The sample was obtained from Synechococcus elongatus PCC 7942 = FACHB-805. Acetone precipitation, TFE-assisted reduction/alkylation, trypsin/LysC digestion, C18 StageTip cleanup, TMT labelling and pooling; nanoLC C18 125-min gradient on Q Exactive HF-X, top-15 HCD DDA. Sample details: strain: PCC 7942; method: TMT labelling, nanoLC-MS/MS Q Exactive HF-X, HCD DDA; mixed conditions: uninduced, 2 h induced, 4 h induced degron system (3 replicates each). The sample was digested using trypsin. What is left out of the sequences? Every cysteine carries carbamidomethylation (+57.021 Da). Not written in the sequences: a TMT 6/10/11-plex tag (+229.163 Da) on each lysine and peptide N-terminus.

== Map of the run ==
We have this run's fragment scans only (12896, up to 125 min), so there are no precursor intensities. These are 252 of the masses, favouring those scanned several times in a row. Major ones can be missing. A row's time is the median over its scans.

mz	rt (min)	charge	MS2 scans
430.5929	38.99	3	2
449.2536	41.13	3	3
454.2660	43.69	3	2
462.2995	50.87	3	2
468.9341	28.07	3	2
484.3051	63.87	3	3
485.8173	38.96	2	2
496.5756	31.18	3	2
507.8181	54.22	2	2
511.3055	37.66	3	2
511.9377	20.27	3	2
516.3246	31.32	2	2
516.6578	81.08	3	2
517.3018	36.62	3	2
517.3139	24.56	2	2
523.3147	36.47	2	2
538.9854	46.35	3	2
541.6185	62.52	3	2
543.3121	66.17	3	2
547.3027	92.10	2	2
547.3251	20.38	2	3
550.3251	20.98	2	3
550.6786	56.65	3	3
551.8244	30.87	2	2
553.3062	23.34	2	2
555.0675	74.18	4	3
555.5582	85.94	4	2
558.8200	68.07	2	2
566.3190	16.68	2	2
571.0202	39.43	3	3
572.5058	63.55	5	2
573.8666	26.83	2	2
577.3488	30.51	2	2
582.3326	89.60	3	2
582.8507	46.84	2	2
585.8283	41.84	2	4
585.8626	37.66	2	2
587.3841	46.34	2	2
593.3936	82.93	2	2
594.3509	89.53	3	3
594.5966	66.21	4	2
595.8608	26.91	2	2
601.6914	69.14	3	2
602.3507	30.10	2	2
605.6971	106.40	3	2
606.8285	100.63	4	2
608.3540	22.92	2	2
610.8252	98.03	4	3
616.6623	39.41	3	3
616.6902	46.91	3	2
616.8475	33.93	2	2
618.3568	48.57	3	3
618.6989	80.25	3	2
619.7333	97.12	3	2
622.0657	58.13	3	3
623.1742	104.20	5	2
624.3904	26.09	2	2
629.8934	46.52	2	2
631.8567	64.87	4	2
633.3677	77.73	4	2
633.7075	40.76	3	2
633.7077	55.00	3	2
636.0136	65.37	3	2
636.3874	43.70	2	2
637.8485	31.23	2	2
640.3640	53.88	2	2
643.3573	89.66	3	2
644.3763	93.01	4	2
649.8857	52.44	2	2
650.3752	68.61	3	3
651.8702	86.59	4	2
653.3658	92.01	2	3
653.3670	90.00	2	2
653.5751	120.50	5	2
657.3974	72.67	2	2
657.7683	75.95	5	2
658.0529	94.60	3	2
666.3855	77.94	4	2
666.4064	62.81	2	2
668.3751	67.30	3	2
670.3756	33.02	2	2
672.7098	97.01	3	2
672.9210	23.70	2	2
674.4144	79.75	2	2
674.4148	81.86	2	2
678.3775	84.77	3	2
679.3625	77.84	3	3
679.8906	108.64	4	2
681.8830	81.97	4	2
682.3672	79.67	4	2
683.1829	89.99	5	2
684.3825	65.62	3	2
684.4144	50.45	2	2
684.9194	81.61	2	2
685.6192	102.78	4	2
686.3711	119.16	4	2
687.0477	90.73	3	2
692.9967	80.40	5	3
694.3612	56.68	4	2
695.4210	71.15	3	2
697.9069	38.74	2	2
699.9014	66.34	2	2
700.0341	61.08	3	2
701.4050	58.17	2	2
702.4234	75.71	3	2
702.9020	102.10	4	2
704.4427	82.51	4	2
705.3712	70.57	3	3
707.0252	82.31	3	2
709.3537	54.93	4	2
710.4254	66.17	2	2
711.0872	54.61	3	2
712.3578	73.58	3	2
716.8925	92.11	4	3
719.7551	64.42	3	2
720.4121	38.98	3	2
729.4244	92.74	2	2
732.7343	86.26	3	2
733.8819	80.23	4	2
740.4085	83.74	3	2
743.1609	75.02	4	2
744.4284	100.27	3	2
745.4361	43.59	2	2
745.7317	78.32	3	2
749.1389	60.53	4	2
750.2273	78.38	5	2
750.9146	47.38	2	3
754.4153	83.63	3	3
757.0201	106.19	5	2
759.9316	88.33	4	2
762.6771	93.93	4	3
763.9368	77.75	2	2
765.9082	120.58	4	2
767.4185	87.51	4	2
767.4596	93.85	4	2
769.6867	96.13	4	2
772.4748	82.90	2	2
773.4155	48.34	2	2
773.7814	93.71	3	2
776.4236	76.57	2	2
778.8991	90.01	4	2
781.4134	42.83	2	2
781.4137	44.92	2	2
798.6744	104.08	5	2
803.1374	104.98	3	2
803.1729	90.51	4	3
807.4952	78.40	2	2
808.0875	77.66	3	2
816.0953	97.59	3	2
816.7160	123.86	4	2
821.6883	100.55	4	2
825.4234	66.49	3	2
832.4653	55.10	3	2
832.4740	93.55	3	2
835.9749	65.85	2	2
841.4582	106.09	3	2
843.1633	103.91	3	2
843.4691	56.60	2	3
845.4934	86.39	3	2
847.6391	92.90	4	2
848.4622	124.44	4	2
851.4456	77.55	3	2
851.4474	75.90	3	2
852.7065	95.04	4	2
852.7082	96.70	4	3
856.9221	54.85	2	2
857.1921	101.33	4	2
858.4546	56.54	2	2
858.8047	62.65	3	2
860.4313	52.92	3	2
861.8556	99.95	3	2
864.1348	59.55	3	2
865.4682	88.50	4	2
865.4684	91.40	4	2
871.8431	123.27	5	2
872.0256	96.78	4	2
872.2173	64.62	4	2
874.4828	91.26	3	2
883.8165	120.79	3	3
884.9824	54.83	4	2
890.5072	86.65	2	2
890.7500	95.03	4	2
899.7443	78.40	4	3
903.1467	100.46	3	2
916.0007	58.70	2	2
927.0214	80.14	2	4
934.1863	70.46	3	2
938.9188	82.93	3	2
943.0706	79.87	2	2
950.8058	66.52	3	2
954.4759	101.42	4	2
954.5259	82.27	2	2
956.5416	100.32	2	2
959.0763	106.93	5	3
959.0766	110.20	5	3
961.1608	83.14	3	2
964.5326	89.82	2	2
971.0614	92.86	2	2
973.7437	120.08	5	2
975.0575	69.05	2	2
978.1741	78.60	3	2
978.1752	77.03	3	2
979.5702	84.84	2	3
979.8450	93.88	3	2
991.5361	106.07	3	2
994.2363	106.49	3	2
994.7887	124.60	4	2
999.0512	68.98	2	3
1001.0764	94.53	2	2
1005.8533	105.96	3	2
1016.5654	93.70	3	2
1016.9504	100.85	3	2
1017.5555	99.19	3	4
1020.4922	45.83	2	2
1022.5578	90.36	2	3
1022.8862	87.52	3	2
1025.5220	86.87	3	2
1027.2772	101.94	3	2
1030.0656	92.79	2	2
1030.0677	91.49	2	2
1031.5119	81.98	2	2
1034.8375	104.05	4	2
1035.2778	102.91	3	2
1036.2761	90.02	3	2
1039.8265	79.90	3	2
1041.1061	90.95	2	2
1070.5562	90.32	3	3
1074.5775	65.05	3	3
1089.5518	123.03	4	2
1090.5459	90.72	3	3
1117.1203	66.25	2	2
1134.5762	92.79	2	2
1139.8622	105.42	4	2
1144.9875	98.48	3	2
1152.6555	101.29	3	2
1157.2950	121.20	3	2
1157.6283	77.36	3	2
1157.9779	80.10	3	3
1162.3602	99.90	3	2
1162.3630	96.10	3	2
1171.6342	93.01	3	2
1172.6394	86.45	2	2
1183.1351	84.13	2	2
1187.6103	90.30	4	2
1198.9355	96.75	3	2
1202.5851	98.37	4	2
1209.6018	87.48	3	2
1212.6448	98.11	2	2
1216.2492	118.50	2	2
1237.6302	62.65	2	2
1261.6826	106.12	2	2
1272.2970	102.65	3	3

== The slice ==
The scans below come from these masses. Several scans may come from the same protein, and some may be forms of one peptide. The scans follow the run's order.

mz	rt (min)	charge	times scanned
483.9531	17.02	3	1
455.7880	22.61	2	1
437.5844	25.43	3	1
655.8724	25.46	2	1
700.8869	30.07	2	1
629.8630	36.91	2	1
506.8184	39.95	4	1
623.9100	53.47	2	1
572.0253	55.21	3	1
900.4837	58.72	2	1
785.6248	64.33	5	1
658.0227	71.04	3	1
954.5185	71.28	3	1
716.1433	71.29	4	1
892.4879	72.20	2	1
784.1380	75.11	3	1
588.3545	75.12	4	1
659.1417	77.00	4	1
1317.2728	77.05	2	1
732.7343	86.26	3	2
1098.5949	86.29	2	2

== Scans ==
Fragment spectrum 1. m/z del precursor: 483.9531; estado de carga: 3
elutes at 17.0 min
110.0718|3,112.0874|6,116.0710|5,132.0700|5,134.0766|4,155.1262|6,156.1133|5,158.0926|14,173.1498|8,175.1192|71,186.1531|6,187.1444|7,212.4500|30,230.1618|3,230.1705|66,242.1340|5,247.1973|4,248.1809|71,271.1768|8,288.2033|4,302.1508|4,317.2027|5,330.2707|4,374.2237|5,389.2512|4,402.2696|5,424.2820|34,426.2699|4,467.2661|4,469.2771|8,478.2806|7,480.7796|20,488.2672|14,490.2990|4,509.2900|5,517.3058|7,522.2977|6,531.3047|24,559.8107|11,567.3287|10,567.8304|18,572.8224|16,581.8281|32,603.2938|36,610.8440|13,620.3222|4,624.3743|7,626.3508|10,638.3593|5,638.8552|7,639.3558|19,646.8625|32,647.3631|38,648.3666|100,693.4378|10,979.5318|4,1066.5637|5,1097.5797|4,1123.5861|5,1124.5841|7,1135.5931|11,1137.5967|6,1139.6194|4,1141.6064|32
Peak identities: 175.1192 y1 | 288.2033 y2 | 389.2512 y3 | 490.2990 y4 | 424.2820 y5++ | 567.3287 y8++ | 317.2027 b1 | 374.2237 b2 | 488.2672 b3 | 603.2938 b4 | 480.7796 b5++ | 531.3047 b6++ | 581.8281 b7++ | 158.0926 y1-NH3 | 271.1768 y2-NH3 | 522.2977 b6-H2O++ | 572.8224 b7-H2O++ | 478.2806 parent-NH3+++ | 112.0874 imm(R-NH3) | 230.1705 whole tag
Sequence: SGNDKTTIR
ID confidence: near certain, 99%

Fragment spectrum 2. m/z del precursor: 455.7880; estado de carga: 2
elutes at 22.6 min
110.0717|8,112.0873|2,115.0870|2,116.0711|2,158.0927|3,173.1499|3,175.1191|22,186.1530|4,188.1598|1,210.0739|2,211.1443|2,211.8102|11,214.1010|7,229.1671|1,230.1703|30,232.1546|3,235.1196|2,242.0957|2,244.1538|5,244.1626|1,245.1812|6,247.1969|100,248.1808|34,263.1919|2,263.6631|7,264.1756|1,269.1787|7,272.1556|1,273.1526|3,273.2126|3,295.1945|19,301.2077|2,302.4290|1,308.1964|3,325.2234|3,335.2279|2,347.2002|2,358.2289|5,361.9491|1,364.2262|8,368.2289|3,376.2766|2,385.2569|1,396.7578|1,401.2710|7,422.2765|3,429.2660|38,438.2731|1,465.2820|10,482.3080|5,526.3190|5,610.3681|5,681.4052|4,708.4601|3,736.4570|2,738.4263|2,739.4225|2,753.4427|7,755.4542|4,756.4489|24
Peak identities: 175.1191 y1 | 385.2569 y3 | 482.3080 y4 | 610.3681 y6 | 301.2077 b1 | 358.2289 b2 | 429.2660 b3 | 526.3190 b4 | 736.4570 b6 | 158.0927 y1-NH3 | 368.2289 y3-NH3 | 465.2820 y4-NH3 | 273.2126 a1 | 401.2710 a3 | 708.4601 a6 | 308.1964 PPL internal | 112.0873 imm(R-NH3) | 230.1703 whole tag
Sequence: AGAPPLR
ID confidence: near certain, 98%

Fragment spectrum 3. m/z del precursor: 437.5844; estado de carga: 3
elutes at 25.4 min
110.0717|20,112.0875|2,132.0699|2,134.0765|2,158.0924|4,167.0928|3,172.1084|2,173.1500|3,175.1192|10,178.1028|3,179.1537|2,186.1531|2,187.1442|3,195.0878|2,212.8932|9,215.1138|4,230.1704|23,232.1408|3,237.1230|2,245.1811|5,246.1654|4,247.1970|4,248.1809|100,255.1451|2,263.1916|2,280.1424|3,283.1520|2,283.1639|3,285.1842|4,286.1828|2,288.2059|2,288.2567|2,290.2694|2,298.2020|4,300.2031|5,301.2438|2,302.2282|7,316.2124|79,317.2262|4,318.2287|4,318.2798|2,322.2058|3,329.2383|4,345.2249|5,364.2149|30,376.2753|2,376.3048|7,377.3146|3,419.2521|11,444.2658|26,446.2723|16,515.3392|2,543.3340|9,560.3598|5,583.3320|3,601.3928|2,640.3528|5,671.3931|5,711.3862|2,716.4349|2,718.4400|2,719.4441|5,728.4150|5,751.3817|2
Peak identities: 175.1192 y1 | 232.1408 y2 | 345.2249 y3 | 446.2723 y4 | 583.3320 y5 | 640.3528 y6 | 329.2383 b1 | 444.2658 b2 | 543.3340 b3 | 671.3931 b4 | 728.4150 b5 | 158.0924 y1-NH3 | 215.1138 y2-NH3 | 283.1639 y5-H2O++ | 751.3817 y7-NH3 | 711.3862 b5-NH3 | 301.2438 a1 | 515.3392 a3 | 110.0717 imm(H) | 112.0875 imm(R-NH3) | 230.1704 whole tag
Sequence: VDVQGHTIGR
ID confidence: near certain, 99%

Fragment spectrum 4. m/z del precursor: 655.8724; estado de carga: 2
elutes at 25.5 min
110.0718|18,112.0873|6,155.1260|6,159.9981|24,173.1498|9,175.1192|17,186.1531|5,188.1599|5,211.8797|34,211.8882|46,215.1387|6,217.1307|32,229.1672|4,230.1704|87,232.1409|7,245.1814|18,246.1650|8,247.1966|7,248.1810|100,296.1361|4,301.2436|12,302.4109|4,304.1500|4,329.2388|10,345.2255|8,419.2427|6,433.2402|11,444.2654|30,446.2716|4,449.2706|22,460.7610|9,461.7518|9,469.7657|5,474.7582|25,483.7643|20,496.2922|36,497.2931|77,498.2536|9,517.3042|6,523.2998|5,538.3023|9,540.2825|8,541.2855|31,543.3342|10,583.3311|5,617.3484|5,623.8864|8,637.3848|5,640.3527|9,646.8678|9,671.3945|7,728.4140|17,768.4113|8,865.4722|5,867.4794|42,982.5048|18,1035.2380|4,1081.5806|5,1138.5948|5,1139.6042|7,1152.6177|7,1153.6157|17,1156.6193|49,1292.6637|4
The same neutral mass as scan 3, in a different charge state and at about the same time. The peaks in common include scan 3's b4, b5, y1, y2, y3, y4, y5 and y6.
Peak identities: 175.1192 y1 | 232.1409 y2 | 345.2255 y3 | 446.2716 y4 | 583.3311 y5 | 640.3527 y6 | 768.4113 y7 | 867.4794 y8 | 982.5048 y9 | 329.2388 b1 | 444.2654 b2 | 543.3342 b3 | 671.3945 b4 | 728.4140 b5 | 865.4722 b6 | 433.2402 b6++ | 483.7643 b7++ | 474.7582 b7-H2O++ | 301.2436 a1 | 646.8678 parent-H2O++ | 296.1361 GHT internal | 110.0718 imm(H) | 112.0873 imm(R-NH3) | 230.1704 whole tag
Sequence: VDVQGHTIGR
ID confidence: near certain, 99%

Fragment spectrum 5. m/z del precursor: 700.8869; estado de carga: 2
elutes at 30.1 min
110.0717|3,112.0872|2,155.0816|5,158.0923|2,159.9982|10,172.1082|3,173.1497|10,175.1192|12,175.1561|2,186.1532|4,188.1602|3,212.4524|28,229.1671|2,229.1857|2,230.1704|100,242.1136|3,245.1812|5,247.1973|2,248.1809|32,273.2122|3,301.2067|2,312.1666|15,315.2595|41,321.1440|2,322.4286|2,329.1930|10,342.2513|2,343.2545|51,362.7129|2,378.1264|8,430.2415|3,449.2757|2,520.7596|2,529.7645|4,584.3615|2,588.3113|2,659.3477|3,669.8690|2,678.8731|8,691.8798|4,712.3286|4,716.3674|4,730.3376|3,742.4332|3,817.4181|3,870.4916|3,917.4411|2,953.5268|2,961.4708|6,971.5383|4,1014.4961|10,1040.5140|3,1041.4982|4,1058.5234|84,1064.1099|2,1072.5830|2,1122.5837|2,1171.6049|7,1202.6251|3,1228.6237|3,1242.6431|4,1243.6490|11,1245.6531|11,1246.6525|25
Peak identities: 175.1192 y1 | 329.1930 y3 | 430.2415 y4 | 588.3113 y6 | 659.3477 y7 | 716.3674 y8 | 817.4181 y9 | 961.4708 y11 | 1058.5234 y12 | 529.7645 y12++ | 343.2545 b1 | 584.3615 b4 | 742.4332 b6 | 870.4916 b8 | 971.5383 b9 | 1072.5830 b10 | 158.0923 y1-NH3 | 312.1666 y3-NH3 | 1040.5140 y12-H2O | 1041.4982 y12-NH3 | 520.7596 y12-H2O++ | 953.5268 b9-H2O | 315.2595 a1 | 691.8798 parent-H2O++ | 155.0816 PG internal | 242.1136 PGS internal | 112.0872 imm(R-NH3) | 230.1704 whole tag
Sequence: LPGSTGAGTTPGR
ID confidence: near certain, 99%

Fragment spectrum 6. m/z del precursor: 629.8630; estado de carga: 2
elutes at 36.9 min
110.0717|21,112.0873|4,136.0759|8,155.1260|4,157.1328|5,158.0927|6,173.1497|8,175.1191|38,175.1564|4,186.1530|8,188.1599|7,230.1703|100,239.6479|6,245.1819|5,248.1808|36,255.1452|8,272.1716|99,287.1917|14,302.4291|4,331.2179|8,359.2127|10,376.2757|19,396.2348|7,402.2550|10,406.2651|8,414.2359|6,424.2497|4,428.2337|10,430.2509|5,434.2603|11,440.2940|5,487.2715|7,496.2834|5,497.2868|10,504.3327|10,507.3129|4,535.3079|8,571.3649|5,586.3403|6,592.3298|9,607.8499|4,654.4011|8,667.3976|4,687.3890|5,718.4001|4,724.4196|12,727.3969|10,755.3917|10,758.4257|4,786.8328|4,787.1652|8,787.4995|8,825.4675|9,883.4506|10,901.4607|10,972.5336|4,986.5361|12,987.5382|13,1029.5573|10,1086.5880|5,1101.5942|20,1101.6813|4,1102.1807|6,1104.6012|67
Peak identities: 376.2757 y1 | 504.3327 y2 | 667.3976 y3 | 724.4196 y4 | 825.4675 y5 | 972.5336 y6 | 287.1917 b1 | 434.2603 b2 | 535.3079 b3 | 592.3298 b4 | 755.3917 b5 | 883.4506 b6 | 406.2651 a2 | 507.3129 a3 | 727.3969 a5 | 136.0759 imm(Y) | 230.1703 whole tag
Sequence: GFTGYQK
ID confidence: near certain, 99%

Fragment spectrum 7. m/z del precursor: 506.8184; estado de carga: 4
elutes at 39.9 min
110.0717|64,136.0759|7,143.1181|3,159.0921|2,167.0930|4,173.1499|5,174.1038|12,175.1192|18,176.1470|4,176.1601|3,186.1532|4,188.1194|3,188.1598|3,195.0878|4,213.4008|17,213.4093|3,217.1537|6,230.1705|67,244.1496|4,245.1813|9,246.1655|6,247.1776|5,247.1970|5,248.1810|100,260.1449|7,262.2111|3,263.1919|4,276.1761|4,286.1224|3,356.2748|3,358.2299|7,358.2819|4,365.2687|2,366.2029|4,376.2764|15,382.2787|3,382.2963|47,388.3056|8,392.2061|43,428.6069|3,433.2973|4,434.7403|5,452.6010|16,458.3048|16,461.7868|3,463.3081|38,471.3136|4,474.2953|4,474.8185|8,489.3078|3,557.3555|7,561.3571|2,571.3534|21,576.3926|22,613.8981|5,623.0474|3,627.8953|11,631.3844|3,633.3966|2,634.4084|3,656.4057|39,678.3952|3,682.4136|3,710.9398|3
Peak identities: 376.2764 y1 | 463.3081 y2 | 576.3926 y3 | 358.2299 b1 | 471.3136 b2 | 458.3048 b4++ | 571.3534 b6++ | 627.8953 b7++ | 656.4057 b8++ | 110.0717 imm(H) | 230.1705 whole tag
Sequence: QLSKPELGHLSK
ID confidence: near certain, 99%

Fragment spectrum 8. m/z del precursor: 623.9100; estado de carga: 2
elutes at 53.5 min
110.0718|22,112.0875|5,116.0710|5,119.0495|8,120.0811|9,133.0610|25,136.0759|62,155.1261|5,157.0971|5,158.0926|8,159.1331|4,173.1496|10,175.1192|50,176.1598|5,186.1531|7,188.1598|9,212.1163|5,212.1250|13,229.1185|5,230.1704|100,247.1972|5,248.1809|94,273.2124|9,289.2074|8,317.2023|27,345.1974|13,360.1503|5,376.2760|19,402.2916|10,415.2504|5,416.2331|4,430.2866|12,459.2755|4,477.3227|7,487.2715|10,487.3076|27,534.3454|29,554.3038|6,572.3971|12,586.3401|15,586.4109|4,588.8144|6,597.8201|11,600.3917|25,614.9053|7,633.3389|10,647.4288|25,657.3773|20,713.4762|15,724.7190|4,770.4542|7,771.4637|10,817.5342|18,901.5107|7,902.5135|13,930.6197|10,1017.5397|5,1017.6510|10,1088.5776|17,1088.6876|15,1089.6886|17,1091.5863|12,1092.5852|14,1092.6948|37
Peak identities: 376.2760 y1 | 477.3227 y2 | 534.3454 y3 | 647.4288 y4 | 817.5342 y6 | 930.6197 y7 | 317.2023 b1 | 430.2866 b2 | 487.3076 b3 | 600.3917 b4 | 713.4762 b5 | 289.2074 a1 | 402.2916 a2 | 572.3971 a4 | 614.9053 parent-H2O++ | 230.1704 whole tag
Sequence: SIGILGTK
ID confidence: near certain, 99%
Looks chimeric with: DAAVAIVSDR (2+), giving 175.1192 y1 | 416.2331 b2 | 487.2715 b3 | 586.3401 b4 | 657.3773 b5 | 901.5107 y9

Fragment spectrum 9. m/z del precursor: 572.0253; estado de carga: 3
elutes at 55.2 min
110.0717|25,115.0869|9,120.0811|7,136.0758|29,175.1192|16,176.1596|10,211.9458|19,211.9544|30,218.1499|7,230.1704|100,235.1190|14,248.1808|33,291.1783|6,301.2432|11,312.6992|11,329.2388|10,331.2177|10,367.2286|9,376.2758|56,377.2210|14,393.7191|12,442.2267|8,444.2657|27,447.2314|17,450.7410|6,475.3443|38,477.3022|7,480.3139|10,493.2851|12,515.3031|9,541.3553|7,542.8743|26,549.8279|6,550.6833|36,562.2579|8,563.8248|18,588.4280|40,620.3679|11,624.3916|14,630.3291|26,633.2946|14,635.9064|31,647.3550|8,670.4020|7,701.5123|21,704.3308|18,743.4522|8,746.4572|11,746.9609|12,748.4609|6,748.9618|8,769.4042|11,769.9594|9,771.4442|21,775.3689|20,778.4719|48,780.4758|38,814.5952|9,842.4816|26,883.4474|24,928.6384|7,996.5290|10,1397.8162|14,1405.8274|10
Peak identities: 376.2758 y1 | 475.3443 y2 | 588.4280 y3 | 701.5123 y4 | 814.5952 y5 | 928.6384 y6 | 542.8743 y7++ | 635.9064 y9++ | 329.2388 b1 | 444.2657 b2 | 515.3031 b3 | 630.3291 b4 | 393.7191 b5++ | 450.7410 b6++ | 563.8248 b8++ | 620.3679 b9++ | 769.4042 b5-NH3 | 883.4474 b6-NH3 | 442.2267 b6-NH3++ | 996.5290 b7-NH3 | 301.2432 a1 | 230.1704 whole tag
Sequence: VDADRNLLLVK
ID confidence: near certain, 99%
Looks chimeric with: TPLTEAVAAADSQGR (3+), giving 175.1192 y1 | 447.2314 y4 | 541.3553 b3 | 562.2579 y5 | 633.2946 y6 | 704.3308 y7 | 771.4442 b5 | 775.3689 y8 | 842.4816 b6

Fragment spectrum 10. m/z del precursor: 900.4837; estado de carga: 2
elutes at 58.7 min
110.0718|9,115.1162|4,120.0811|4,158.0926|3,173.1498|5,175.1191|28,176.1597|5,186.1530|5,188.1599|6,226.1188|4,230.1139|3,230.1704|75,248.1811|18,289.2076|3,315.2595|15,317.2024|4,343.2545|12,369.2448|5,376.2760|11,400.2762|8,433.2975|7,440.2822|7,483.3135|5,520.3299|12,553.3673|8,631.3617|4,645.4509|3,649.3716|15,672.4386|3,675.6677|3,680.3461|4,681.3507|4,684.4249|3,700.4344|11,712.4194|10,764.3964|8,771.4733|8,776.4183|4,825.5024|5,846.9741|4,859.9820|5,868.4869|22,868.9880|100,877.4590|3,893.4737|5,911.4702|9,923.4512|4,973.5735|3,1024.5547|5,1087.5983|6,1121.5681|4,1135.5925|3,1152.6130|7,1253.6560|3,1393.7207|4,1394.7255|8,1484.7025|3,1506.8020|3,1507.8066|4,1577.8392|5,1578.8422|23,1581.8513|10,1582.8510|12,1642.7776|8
Peak identities: 376.2760 y1 | 433.2975 y2 | 520.3299 y3 | 649.3716 y4 | 764.3964 y5 | 911.4702 y6 | 1024.5547 y7 | 1152.6130 y8 | 1253.6560 y9 | 343.2545 b1 | 400.2762 b2 | 776.4183 b5 | 631.3617 y4-H2O | 1135.5925 y8-NH3 | 1393.7207 y11-CH4SO | 483.3135 b3-CH4SO | 712.4194 b5-CH4SO | 825.5024 b6-CH4SO | 1087.5983 b8-CH4SO | 315.2595 a1 | 868.4869 parent-CH4SO++ | 120.0811 imm(F) | 230.1704 whole tag
Sequence: LGM(ox)TQIFDESGK
ID confidence: near certain, 99%

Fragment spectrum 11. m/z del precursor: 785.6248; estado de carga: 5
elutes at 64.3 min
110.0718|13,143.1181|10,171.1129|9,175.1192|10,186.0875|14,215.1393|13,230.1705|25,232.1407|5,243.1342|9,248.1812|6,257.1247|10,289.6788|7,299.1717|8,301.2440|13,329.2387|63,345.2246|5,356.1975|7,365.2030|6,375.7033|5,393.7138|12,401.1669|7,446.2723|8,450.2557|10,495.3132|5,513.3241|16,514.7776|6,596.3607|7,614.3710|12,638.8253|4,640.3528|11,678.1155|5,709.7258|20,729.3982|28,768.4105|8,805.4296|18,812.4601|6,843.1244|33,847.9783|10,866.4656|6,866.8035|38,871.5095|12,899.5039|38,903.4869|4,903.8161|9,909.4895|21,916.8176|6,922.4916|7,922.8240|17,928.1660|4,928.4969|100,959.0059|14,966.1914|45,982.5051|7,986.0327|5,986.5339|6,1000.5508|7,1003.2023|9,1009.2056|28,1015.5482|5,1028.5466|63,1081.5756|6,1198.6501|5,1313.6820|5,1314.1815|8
Relative to scan 3, this peptide measures about 2613.36 Da heavier. Shared peaks include that scan's b1, y1, y2, y3, y4 and y6.
Peak identities: 175.1192 y1 | 232.1407 y2 | 345.2246 y3 | 446.2723 y4 | 640.3528 y6 | 768.4105 y7 | 982.5051 y9 | 1081.5756 y10 | 812.4601 y13++ | 847.9783 y14++ | 986.0327 y16++ | 709.7258 y17+++ | 805.4296 y20+++ | 843.1244 y21+++ | 866.8035 y22+++ | 909.4895 y23+++ | 928.4969 y24+++ | 966.1914 y25+++ | 1009.2056 y26+++ | 329.2387 b1 | 513.3241 b3 | 614.3710 b4 | 729.3982 b5 | 899.5039 b7 | 1028.5466 b8 | 1198.6501 b10 | 375.7033 y7-H2O++ | 903.4869 y15-H2O++ | 495.3132 b3-H2O | 596.3607 b4-H2O | 301.2440 a1 | 871.5095 a7 | 1000.5508 a8 | 143.1181 GL-CO internal | 171.1129 GL internal | 186.0875 GQ internal | 215.1393 LT internal | 243.1342 LE internal | 257.1247 GQA internal | 299.1717 LGQ internal | 401.1669 PSTD internal | 110.0718 imm(H) | 230.1705 whole tag | 986.5339 y16++ M+1
Sequence: VPSTDGLELGQALTADRFEAGQKVDVQGHTIGR
ID confidence: near certain, 99%

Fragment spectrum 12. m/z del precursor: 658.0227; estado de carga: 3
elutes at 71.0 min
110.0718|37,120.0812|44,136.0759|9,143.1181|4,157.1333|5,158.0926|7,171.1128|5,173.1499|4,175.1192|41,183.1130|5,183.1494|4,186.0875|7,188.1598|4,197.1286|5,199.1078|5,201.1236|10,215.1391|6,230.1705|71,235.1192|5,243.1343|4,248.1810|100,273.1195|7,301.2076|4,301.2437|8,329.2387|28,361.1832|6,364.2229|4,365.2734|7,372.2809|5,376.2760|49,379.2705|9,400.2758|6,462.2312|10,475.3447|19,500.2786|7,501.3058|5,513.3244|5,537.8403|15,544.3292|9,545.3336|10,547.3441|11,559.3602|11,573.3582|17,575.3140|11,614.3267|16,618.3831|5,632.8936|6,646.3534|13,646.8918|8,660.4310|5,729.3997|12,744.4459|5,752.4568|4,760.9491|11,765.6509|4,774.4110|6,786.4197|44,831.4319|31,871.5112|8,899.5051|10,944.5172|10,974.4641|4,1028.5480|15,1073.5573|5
Against scan 11, this peptide measures about 1952.04 Da lighter. Recurring here: that scan's b1, b3, b5, b7, b8 and y1.
Peak identities: 175.1192 y1 | 361.1832 y3 | 462.2312 y4 | 575.3140 y5 | 646.3534 y6 | 774.4110 y7 | 831.4319 y8 | 944.5172 y9 | 1073.5573 y10 | 329.2387 b1 | 513.3244 b3 | 729.3997 b5 | 786.4197 b6 | 899.5051 b7 | 1028.5480 b8 | 158.0926 y1-NH3 | 273.1195 y2-NH3 | 301.2437 a1 | 871.5112 a7 | 230.1705 whole tag
Sequence: VPSTDGLELGQALTADR
ID confidence: near certain, 99%

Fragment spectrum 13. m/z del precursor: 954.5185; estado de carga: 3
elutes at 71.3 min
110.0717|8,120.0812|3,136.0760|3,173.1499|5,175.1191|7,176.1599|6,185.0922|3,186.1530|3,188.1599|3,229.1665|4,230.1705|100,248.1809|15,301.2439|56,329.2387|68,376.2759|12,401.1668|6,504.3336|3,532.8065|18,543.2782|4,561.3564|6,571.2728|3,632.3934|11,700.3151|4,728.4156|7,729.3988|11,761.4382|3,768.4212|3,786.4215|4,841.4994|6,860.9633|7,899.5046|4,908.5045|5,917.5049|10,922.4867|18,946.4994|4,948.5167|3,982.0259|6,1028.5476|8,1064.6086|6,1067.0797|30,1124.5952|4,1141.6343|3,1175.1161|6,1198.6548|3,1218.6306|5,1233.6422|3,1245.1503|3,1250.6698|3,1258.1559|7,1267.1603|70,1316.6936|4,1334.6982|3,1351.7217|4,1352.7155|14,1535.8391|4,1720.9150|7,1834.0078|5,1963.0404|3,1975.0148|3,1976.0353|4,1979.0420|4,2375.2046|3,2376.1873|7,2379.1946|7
Against scan 12, this peptide measures about 889.49 Da heavier. Shared peaks include that scan's b1, b5, b6, b7 and b8. Moved by the same mass: that scan's y1 to 1064.6086 (y7 here), y3 to 1250.6698 (y9 here), y4 to 1351.7217 (y10 here), y6 to 1535.8391 (y12 here), y8 to 1720.9150 (y14 here).
Peak identities: 376.2759 y1 | 504.3336 y2 | 561.3564 y3 | 632.3934 y4 | 761.4382 y5 | 908.5045 y6 | 1064.6086 y7 | 532.8065 y7++ | 1250.6698 y9 | 1351.7217 y10 | 1535.8391 y12 | 768.4212 y12++ | 1720.9150 y14 | 860.9633 y14++ | 1834.0078 y15 | 917.5049 y15++ | 1963.0404 y16 | 982.0259 y16++ | 1067.0797 y18++ | 1124.5952 y19++ | 1175.1161 y20++ | 1218.6306 y21++ | 1267.1603 y22++ | 329.2387 b1 | 729.3988 b5 | 786.4215 b6 | 899.5046 b7 | 1028.5476 b8 | 1141.6343 b9 | 1198.6548 b10 | 1233.6422 y9-NH3 | 1334.6982 y10-NH3 | 1258.1559 y22-H2O++ | 301.2439 a1 | 948.5167 parent-H2O+++ | 185.0922 PS internal | 401.1668 PSTD internal | 571.2728 PSTDGL internal | 120.0812 imm(F) | 230.1705 whole tag
Sequence: VPSTDGLELGQALTADRFEAGQK
ID confidence: near certain, 99%

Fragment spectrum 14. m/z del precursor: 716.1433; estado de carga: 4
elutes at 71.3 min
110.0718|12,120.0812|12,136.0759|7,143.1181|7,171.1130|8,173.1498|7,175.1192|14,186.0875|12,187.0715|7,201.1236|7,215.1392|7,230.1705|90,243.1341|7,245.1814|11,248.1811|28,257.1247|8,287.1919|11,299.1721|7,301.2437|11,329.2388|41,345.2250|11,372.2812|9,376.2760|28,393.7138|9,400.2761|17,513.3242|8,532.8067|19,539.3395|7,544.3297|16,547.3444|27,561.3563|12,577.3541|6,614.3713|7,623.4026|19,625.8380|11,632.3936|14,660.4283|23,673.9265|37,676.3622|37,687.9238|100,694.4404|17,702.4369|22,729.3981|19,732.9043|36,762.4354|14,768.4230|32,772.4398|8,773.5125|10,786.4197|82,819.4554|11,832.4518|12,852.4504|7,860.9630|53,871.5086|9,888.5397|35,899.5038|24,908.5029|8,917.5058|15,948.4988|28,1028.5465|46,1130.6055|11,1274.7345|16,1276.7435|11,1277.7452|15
Same neutral mass as scan 13, in a different charge state and at about the same time. Shared peaks include that scan's y1, y3, y4, y6, y7++, y12++, y14++ and y15++.
Peak identities: 376.2760 y1 | 561.3563 y3 | 632.3936 y4 | 908.5029 y6 | 532.8067 y7++ | 625.8380 y9++ | 676.3622 y10++ | 732.9043 y11++ | 768.4230 y12++ | 832.4518 y13++ | 860.9630 y14++ | 917.5058 y15++ | 329.2388 b1 | 513.3242 b3 | 614.3713 b4 | 729.3981 b5 | 786.4197 b6 | 899.5038 b7 | 1028.5465 b8 | 544.3297 y3-NH3 | 852.4504 y14-NH3++ | 301.2437 a1 | 871.5086 a7 | 143.1181 GL-CO internal | 171.1130 GL internal | 186.0875 GQ internal | 187.0715 AD internal | 215.1392 LT internal | 243.1341 LE internal | 257.1247 GQA internal | 299.1721 LGQ internal | 120.0812 imm(F) | 230.1705 whole tag
Sequence: VPSTDGLELGQALTADRFEAGQK
ID confidence: near certain, 99%

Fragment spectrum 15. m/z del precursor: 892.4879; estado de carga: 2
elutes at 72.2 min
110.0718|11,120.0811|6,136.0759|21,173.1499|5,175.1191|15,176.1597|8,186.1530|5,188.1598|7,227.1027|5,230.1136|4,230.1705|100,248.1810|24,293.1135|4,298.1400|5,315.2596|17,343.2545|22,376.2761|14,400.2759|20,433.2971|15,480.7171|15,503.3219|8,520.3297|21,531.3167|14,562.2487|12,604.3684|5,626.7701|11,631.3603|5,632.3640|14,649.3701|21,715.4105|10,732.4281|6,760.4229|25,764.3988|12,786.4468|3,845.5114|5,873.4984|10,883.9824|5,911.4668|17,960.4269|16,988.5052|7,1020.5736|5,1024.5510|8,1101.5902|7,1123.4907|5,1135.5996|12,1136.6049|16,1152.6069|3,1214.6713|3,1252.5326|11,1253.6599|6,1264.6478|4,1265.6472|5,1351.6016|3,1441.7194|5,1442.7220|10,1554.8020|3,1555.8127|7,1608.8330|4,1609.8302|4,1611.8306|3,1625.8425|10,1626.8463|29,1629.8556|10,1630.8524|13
Relative to scan 10, the neutral mass is about 15.99 Da lighter. Shared peaks include that scan's y2, y3, y4, y5, y6, y7, y8 and y9. Moved by the same mass: that scan's b5 to 760.4229.
Peak identities: 376.2761 y1 | 433.2971 y2 | 520.3297 y3 | 649.3701 y4 | 764.3988 y5 | 911.4668 y6 | 1024.5510 y7 | 1152.6069 y8 | 1253.6599 y9 | 1441.7194 y11 | 343.2545 b1 | 400.2759 b2 | 531.3167 b3 | 632.3640 b4 | 760.4229 b5 | 873.4984 b6 | 1020.5736 b7 | 1135.5996 b8 | 1264.6478 b9 | 631.3603 y4-H2O | 315.2596 a1 | 503.3219 a3 | 604.3684 a4 | 732.4281 a5 | 845.5114 a6 | 120.0811 imm(F) | 230.1705 whole tag | 1136.6049 b8 M+1 | 1265.6472 b9 M+1
Sequence: LGMTQIFDESGK
ID confidence: near certain, 99%

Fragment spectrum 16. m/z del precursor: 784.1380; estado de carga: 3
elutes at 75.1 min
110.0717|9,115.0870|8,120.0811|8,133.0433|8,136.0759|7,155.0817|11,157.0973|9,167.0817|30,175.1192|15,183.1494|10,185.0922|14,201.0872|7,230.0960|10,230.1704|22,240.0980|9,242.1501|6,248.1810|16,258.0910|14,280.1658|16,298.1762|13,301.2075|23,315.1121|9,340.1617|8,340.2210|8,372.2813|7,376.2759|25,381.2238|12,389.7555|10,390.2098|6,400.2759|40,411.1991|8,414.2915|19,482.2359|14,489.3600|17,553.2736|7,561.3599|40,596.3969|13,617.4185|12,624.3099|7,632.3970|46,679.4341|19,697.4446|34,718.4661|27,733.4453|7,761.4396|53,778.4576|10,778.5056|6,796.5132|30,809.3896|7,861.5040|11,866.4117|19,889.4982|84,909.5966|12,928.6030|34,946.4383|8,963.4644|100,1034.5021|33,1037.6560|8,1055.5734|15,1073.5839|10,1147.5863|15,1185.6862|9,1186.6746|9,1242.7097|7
Peak identities: 376.2759 y1 | 489.3600 y2 | 617.4185 y3 | 718.4661 y4 | 928.6030 y6 | 1185.6862 y8 | 1242.7097 y9 | 301.2075 b1 | 400.2759 b2 | 596.3969 b4 | 697.4446 b5 | 796.5132 b6 | 909.5966 b7 | 1037.6560 b8 | 679.4341 b5-H2O | 778.5056 b6-H2O | 372.2813 a2 | 778.4576 parent-NH3+++ | 280.1658 PVT-H2O internal | 298.1762 PVT internal | 315.1121 GPC internal | 133.0433 imm(C(cam)) | 230.1704 whole tag
Sequence: AVPVTVIQAGPCPITQIK
ID confidence: near certain, 99%

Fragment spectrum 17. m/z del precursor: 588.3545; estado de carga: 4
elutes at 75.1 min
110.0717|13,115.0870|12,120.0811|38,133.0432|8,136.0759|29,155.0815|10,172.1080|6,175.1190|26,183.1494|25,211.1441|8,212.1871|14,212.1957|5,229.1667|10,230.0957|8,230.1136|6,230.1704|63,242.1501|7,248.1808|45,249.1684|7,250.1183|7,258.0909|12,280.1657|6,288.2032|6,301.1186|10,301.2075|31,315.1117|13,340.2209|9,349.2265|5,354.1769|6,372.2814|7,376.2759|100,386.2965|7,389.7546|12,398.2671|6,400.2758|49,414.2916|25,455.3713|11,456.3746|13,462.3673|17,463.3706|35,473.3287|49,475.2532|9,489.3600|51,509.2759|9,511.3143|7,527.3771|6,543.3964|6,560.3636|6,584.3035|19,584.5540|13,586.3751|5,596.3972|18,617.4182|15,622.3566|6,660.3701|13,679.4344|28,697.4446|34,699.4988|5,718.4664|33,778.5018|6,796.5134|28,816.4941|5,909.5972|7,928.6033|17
The same neutral mass as scan 16, at another charge and at about the same time. The peaks in common include that scan's b5, b6, b7, y1, y2, y3, y4 and y6.
Peak identities: 376.2759 y1 | 489.3600 y2 | 617.4182 y3 | 718.4664 y4 | 928.6033 y6 | 301.2075 b1 | 400.2758 b2 | 596.3972 b4 | 697.4446 b5 | 796.5134 b6 | 909.5972 b7 | 679.4344 b5-H2O | 778.5018 b6-H2O | 372.2814 a2 | 315.1117 GPC internal | 354.1769 QAGP internal | 133.0432 imm(C(cam)) | 230.1704 whole tag
Sequence: AVPVTVIQAGPCPITQIK
ID confidence: near certain, 99%

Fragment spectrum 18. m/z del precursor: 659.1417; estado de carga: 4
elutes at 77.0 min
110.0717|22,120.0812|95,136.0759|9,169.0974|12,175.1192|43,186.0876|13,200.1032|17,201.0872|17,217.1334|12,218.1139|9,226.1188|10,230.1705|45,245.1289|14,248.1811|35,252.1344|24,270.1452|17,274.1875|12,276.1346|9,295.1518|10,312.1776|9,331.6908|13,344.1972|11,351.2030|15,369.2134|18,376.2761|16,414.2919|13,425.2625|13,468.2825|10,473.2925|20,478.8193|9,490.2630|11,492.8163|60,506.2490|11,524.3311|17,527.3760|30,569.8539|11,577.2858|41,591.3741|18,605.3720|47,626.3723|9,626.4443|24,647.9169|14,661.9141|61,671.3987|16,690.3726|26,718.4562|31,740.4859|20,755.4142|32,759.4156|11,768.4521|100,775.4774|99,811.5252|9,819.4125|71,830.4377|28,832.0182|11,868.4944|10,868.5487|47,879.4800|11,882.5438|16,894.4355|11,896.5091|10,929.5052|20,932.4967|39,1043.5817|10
Peak identities: 218.1139 y2 | 473.2925 b3 | 492.8163 b6++ | 569.8539 b8++ | 605.3720 b9++ | 661.9141 b10++ | 718.4562 b11++ | 775.4774 b12++ | 832.0182 b13++ | 882.5438 b14++ | 200.1032 y2-H2O | 201.0872 y2-NH3 | 226.1188 PGA internal | 252.1344 TPA-H2O internal | 270.1452 TPA internal | 369.2134 PATV internal | 468.2825 PATVV internal | 230.1705 whole tag
Sequence: GSVPGKPGALLNITPATVVGQQA
ID confidence: very likely, 90%
Looks chimeric with: EM(ox)AIELFQPFVIHR (3+), giving 175.1192 y1 | 312.1776 y2 | 425.2625 y3 | 506.2490 b2 | 524.3311 y4 | 577.2858 b3 | 671.3987 y5 | 690.3726 b4 | 768.4521 y6 | 819.4125 b5 | 896.5091 y7 | 932.4967 b6 | 1043.5817 y8

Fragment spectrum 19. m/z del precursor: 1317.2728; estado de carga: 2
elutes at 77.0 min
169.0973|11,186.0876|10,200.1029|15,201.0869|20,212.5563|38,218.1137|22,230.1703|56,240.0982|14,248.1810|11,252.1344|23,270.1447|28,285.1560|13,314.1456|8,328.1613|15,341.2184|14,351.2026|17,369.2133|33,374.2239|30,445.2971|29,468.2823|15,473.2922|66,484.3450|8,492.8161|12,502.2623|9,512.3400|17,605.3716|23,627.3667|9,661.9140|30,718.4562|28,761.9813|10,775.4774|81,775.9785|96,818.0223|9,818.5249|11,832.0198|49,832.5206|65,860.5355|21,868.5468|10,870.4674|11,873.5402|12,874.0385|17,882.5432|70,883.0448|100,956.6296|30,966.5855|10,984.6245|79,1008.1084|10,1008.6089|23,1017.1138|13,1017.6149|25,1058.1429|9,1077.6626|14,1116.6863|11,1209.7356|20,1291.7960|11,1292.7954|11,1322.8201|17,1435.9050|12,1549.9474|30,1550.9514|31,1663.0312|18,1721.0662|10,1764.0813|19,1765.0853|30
The same neutral mass as scan 18, at another charge and at about the same time. The peaks in common include that scan's b3, b11++, b12++, b13++, b14++ and y2.
Peak identities: 218.1137 y2 | 502.2623 y5 | 870.4674 y9 | 374.2239 b2 | 473.2922 b3 | 627.3667 b5 | 984.6245 b6 | 1209.7356 b9 | 1322.8201 b10 | 1435.9050 b11 | 718.4562 b11++ | 1549.9474 b12 | 775.4774 b12++ | 1663.0312 b13 | 832.0198 b13++ | 1764.0813 b14 | 882.5432 b14++ | 966.5855 b16++ | 1017.1138 b17++ | 200.1029 y2-H2O | 201.0869 y2-NH3 | 328.1613 y3-H2O | 873.5402 b14-H2O++ | 874.0385 b14-NH3++ | 1008.1084 b17-H2O++ | 1058.1429 b18-NH3++ | 445.2971 a3 | 956.6296 a6 | 169.0973 PA internal | 186.0876 GQ internal | 252.1344 TPA-H2O internal | 270.1447 TPA internal | 285.1560 VGQ internal | 314.1456 GQQ internal | 341.2184 LLN internal | 369.2133 PATV internal | 468.2823 PATVV internal | 512.3400 PGK internal | 230.1703 whole tag | 775.9785 b12++ M+1 | 832.5206 b13++ M+1 | 883.0448 b14++ M+1 | 1017.6149 b17++ M+1 | 1550.9514 b12 M+1 | 1765.0853 b14 M+1
Sequence: GSVPGKPGALLNITPATVVGQQA
ID confidence: near certain, 99%

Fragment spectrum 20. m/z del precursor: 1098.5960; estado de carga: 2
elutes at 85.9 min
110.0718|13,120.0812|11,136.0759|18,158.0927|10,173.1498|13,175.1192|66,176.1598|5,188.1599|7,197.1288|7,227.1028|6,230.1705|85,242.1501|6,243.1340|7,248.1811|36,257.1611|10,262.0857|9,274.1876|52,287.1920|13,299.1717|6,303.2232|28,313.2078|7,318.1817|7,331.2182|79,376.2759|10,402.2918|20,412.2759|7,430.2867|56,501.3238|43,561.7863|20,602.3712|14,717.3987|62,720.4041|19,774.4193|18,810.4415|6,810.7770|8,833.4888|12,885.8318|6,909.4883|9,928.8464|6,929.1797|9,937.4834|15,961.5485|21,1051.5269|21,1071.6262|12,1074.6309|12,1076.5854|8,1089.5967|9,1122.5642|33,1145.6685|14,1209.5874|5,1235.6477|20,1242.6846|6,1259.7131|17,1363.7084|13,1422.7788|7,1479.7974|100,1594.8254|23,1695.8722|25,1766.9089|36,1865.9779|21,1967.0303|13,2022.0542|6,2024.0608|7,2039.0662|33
Peak identities: 175.1192 y1 | 274.1876 y2 | 720.4041 y6 | 833.4888 y7 | 961.5485 y8 | 1074.6309 y9 | 1145.6685 y10 | 1259.7131 y11 | 1422.7788 y12 | 1479.7974 y13 | 1594.8254 y14 | 1695.8722 y15 | 1766.9089 y16 | 1865.9779 y17 | 331.2182 b1 | 430.2867 b2 | 501.3238 b3 | 602.3712 b4 | 717.3987 b5 | 774.4193 b6 | 937.4834 b7 | 1051.5269 b8 | 1122.5642 b9 | 1235.6477 b10 | 1363.7084 b11 | 158.0927 y1-NH3 | 257.1611 y2-NH3 | 1242.6846 y11-NH3 | 412.2759 b2-H2O | 303.2232 a1 | 402.2918 a2 | 909.4883 a7 | 1089.5967 parent-H2O++ | 242.1501 IQ internal | 243.1340 LE internal | 299.1717 NAI internal | 318.1817 IGF internal | 120.0812 imm(F) | 136.0759 imm(Y) | 230.1705 whole tag
Sequence: TVATDGYNAIQIGFLEVR
ID confidence: near certain, 99%

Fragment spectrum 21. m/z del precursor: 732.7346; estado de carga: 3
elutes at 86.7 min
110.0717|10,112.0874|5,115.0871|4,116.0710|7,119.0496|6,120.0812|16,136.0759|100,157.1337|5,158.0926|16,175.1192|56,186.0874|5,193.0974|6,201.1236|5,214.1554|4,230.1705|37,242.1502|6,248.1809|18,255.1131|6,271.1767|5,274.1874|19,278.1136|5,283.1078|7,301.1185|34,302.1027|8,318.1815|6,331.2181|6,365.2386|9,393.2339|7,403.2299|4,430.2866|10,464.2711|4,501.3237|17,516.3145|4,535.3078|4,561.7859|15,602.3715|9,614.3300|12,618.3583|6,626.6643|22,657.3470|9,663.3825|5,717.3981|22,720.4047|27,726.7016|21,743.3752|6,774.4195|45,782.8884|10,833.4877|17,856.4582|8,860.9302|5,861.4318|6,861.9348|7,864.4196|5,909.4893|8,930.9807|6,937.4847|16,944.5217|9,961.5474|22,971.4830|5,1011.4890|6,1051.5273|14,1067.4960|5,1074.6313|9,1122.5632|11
The same neutral mass as scan 20, in a different charge state. Recurring here: that scan's b8, b9, y1, y2, y6, y7, y8 and y9.
Peak identities: 175.1192 y1 | 274.1874 y2 | 403.2299 y3 | 516.3145 y4 | 663.3825 y5 | 720.4047 y6 | 833.4877 y7 | 961.5474 y8 | 1074.6313 y9 | 331.2181 b1 | 430.2866 b2 | 501.3237 b3 | 602.3715 b4 | 717.3981 b5 | 774.4195 b6 | 937.4847 b7 | 1051.5273 b8 | 1122.5632 b9 | 158.0926 y1-NH3 | 944.5217 y8-NH3 | 909.4893 a7 | 186.0874 NA internal | 214.1554 IQ-CO internal | 242.1502 IQ internal | 278.1136 YN internal | 318.1815 IGF internal | 112.0874 imm(R-NH3) | 120.0812 imm(F) | 136.0759 imm(Y) | 230.1705 whole tag
Sequence: TVATDGYNAIQIGFLEVR
ID confidence: near certain, 99%

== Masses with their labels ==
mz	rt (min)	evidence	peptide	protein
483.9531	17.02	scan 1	SGNDKTTIR	rplC
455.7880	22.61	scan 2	AGAPPLR	rplC
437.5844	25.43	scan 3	VDVQGHTIGR	rplC
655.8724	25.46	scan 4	VDVQGHTIGR	rplC
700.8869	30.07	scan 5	LPGSTGAGTTPGR	rplC
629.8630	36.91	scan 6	GFTGYQK	rplC
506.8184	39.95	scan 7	QLSKPELGHLSK	rplC
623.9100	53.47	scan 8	SIGILGTK	rplC
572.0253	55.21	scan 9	VDADRNLLLVK	rplC
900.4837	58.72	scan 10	LGM(ox)TQIFDESGK	rplC
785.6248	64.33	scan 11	VPSTDGLELGQALTADRFEAGQKVDVQGHTIGR	rplC
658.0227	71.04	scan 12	VPSTDGLELGQALTADR	rplC
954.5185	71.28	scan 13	VPSTDGLELGQALTADRFEAGQK	rplC
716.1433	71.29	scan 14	VPSTDGLELGQALTADRFEAGQK	rplC
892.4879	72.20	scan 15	LGMTQIFDESGK	rplC
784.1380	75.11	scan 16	AVPVTVIQAGPCPITQIK	rplC
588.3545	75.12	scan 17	AVPVTVIQAGPCPITQIK	rplC
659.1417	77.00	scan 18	GSVPGKPGALLNITPATVVGQQA	rplC
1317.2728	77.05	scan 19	GSVPGKPGALLNITPATVVGQQA	rplC
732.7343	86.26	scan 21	TVATDGYNAIQIGFLEVR	rplC
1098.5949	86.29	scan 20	TVATDGYNAIQIGFLEVR	rplC

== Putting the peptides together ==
- Scans 1, 2, 3, 4, 5, 6, 7, 8, 9, 10, 11, 12, 13, 14, 15, 16, 17, 18, 19, 20 and 21: 15 peptides of Large ribosomal subunit protein uL3 (rplC, Q31L07). These scans cover residues 2-57, 60-78, 85-124, 142-154, 165-173 and 180-213 of its 213 residues.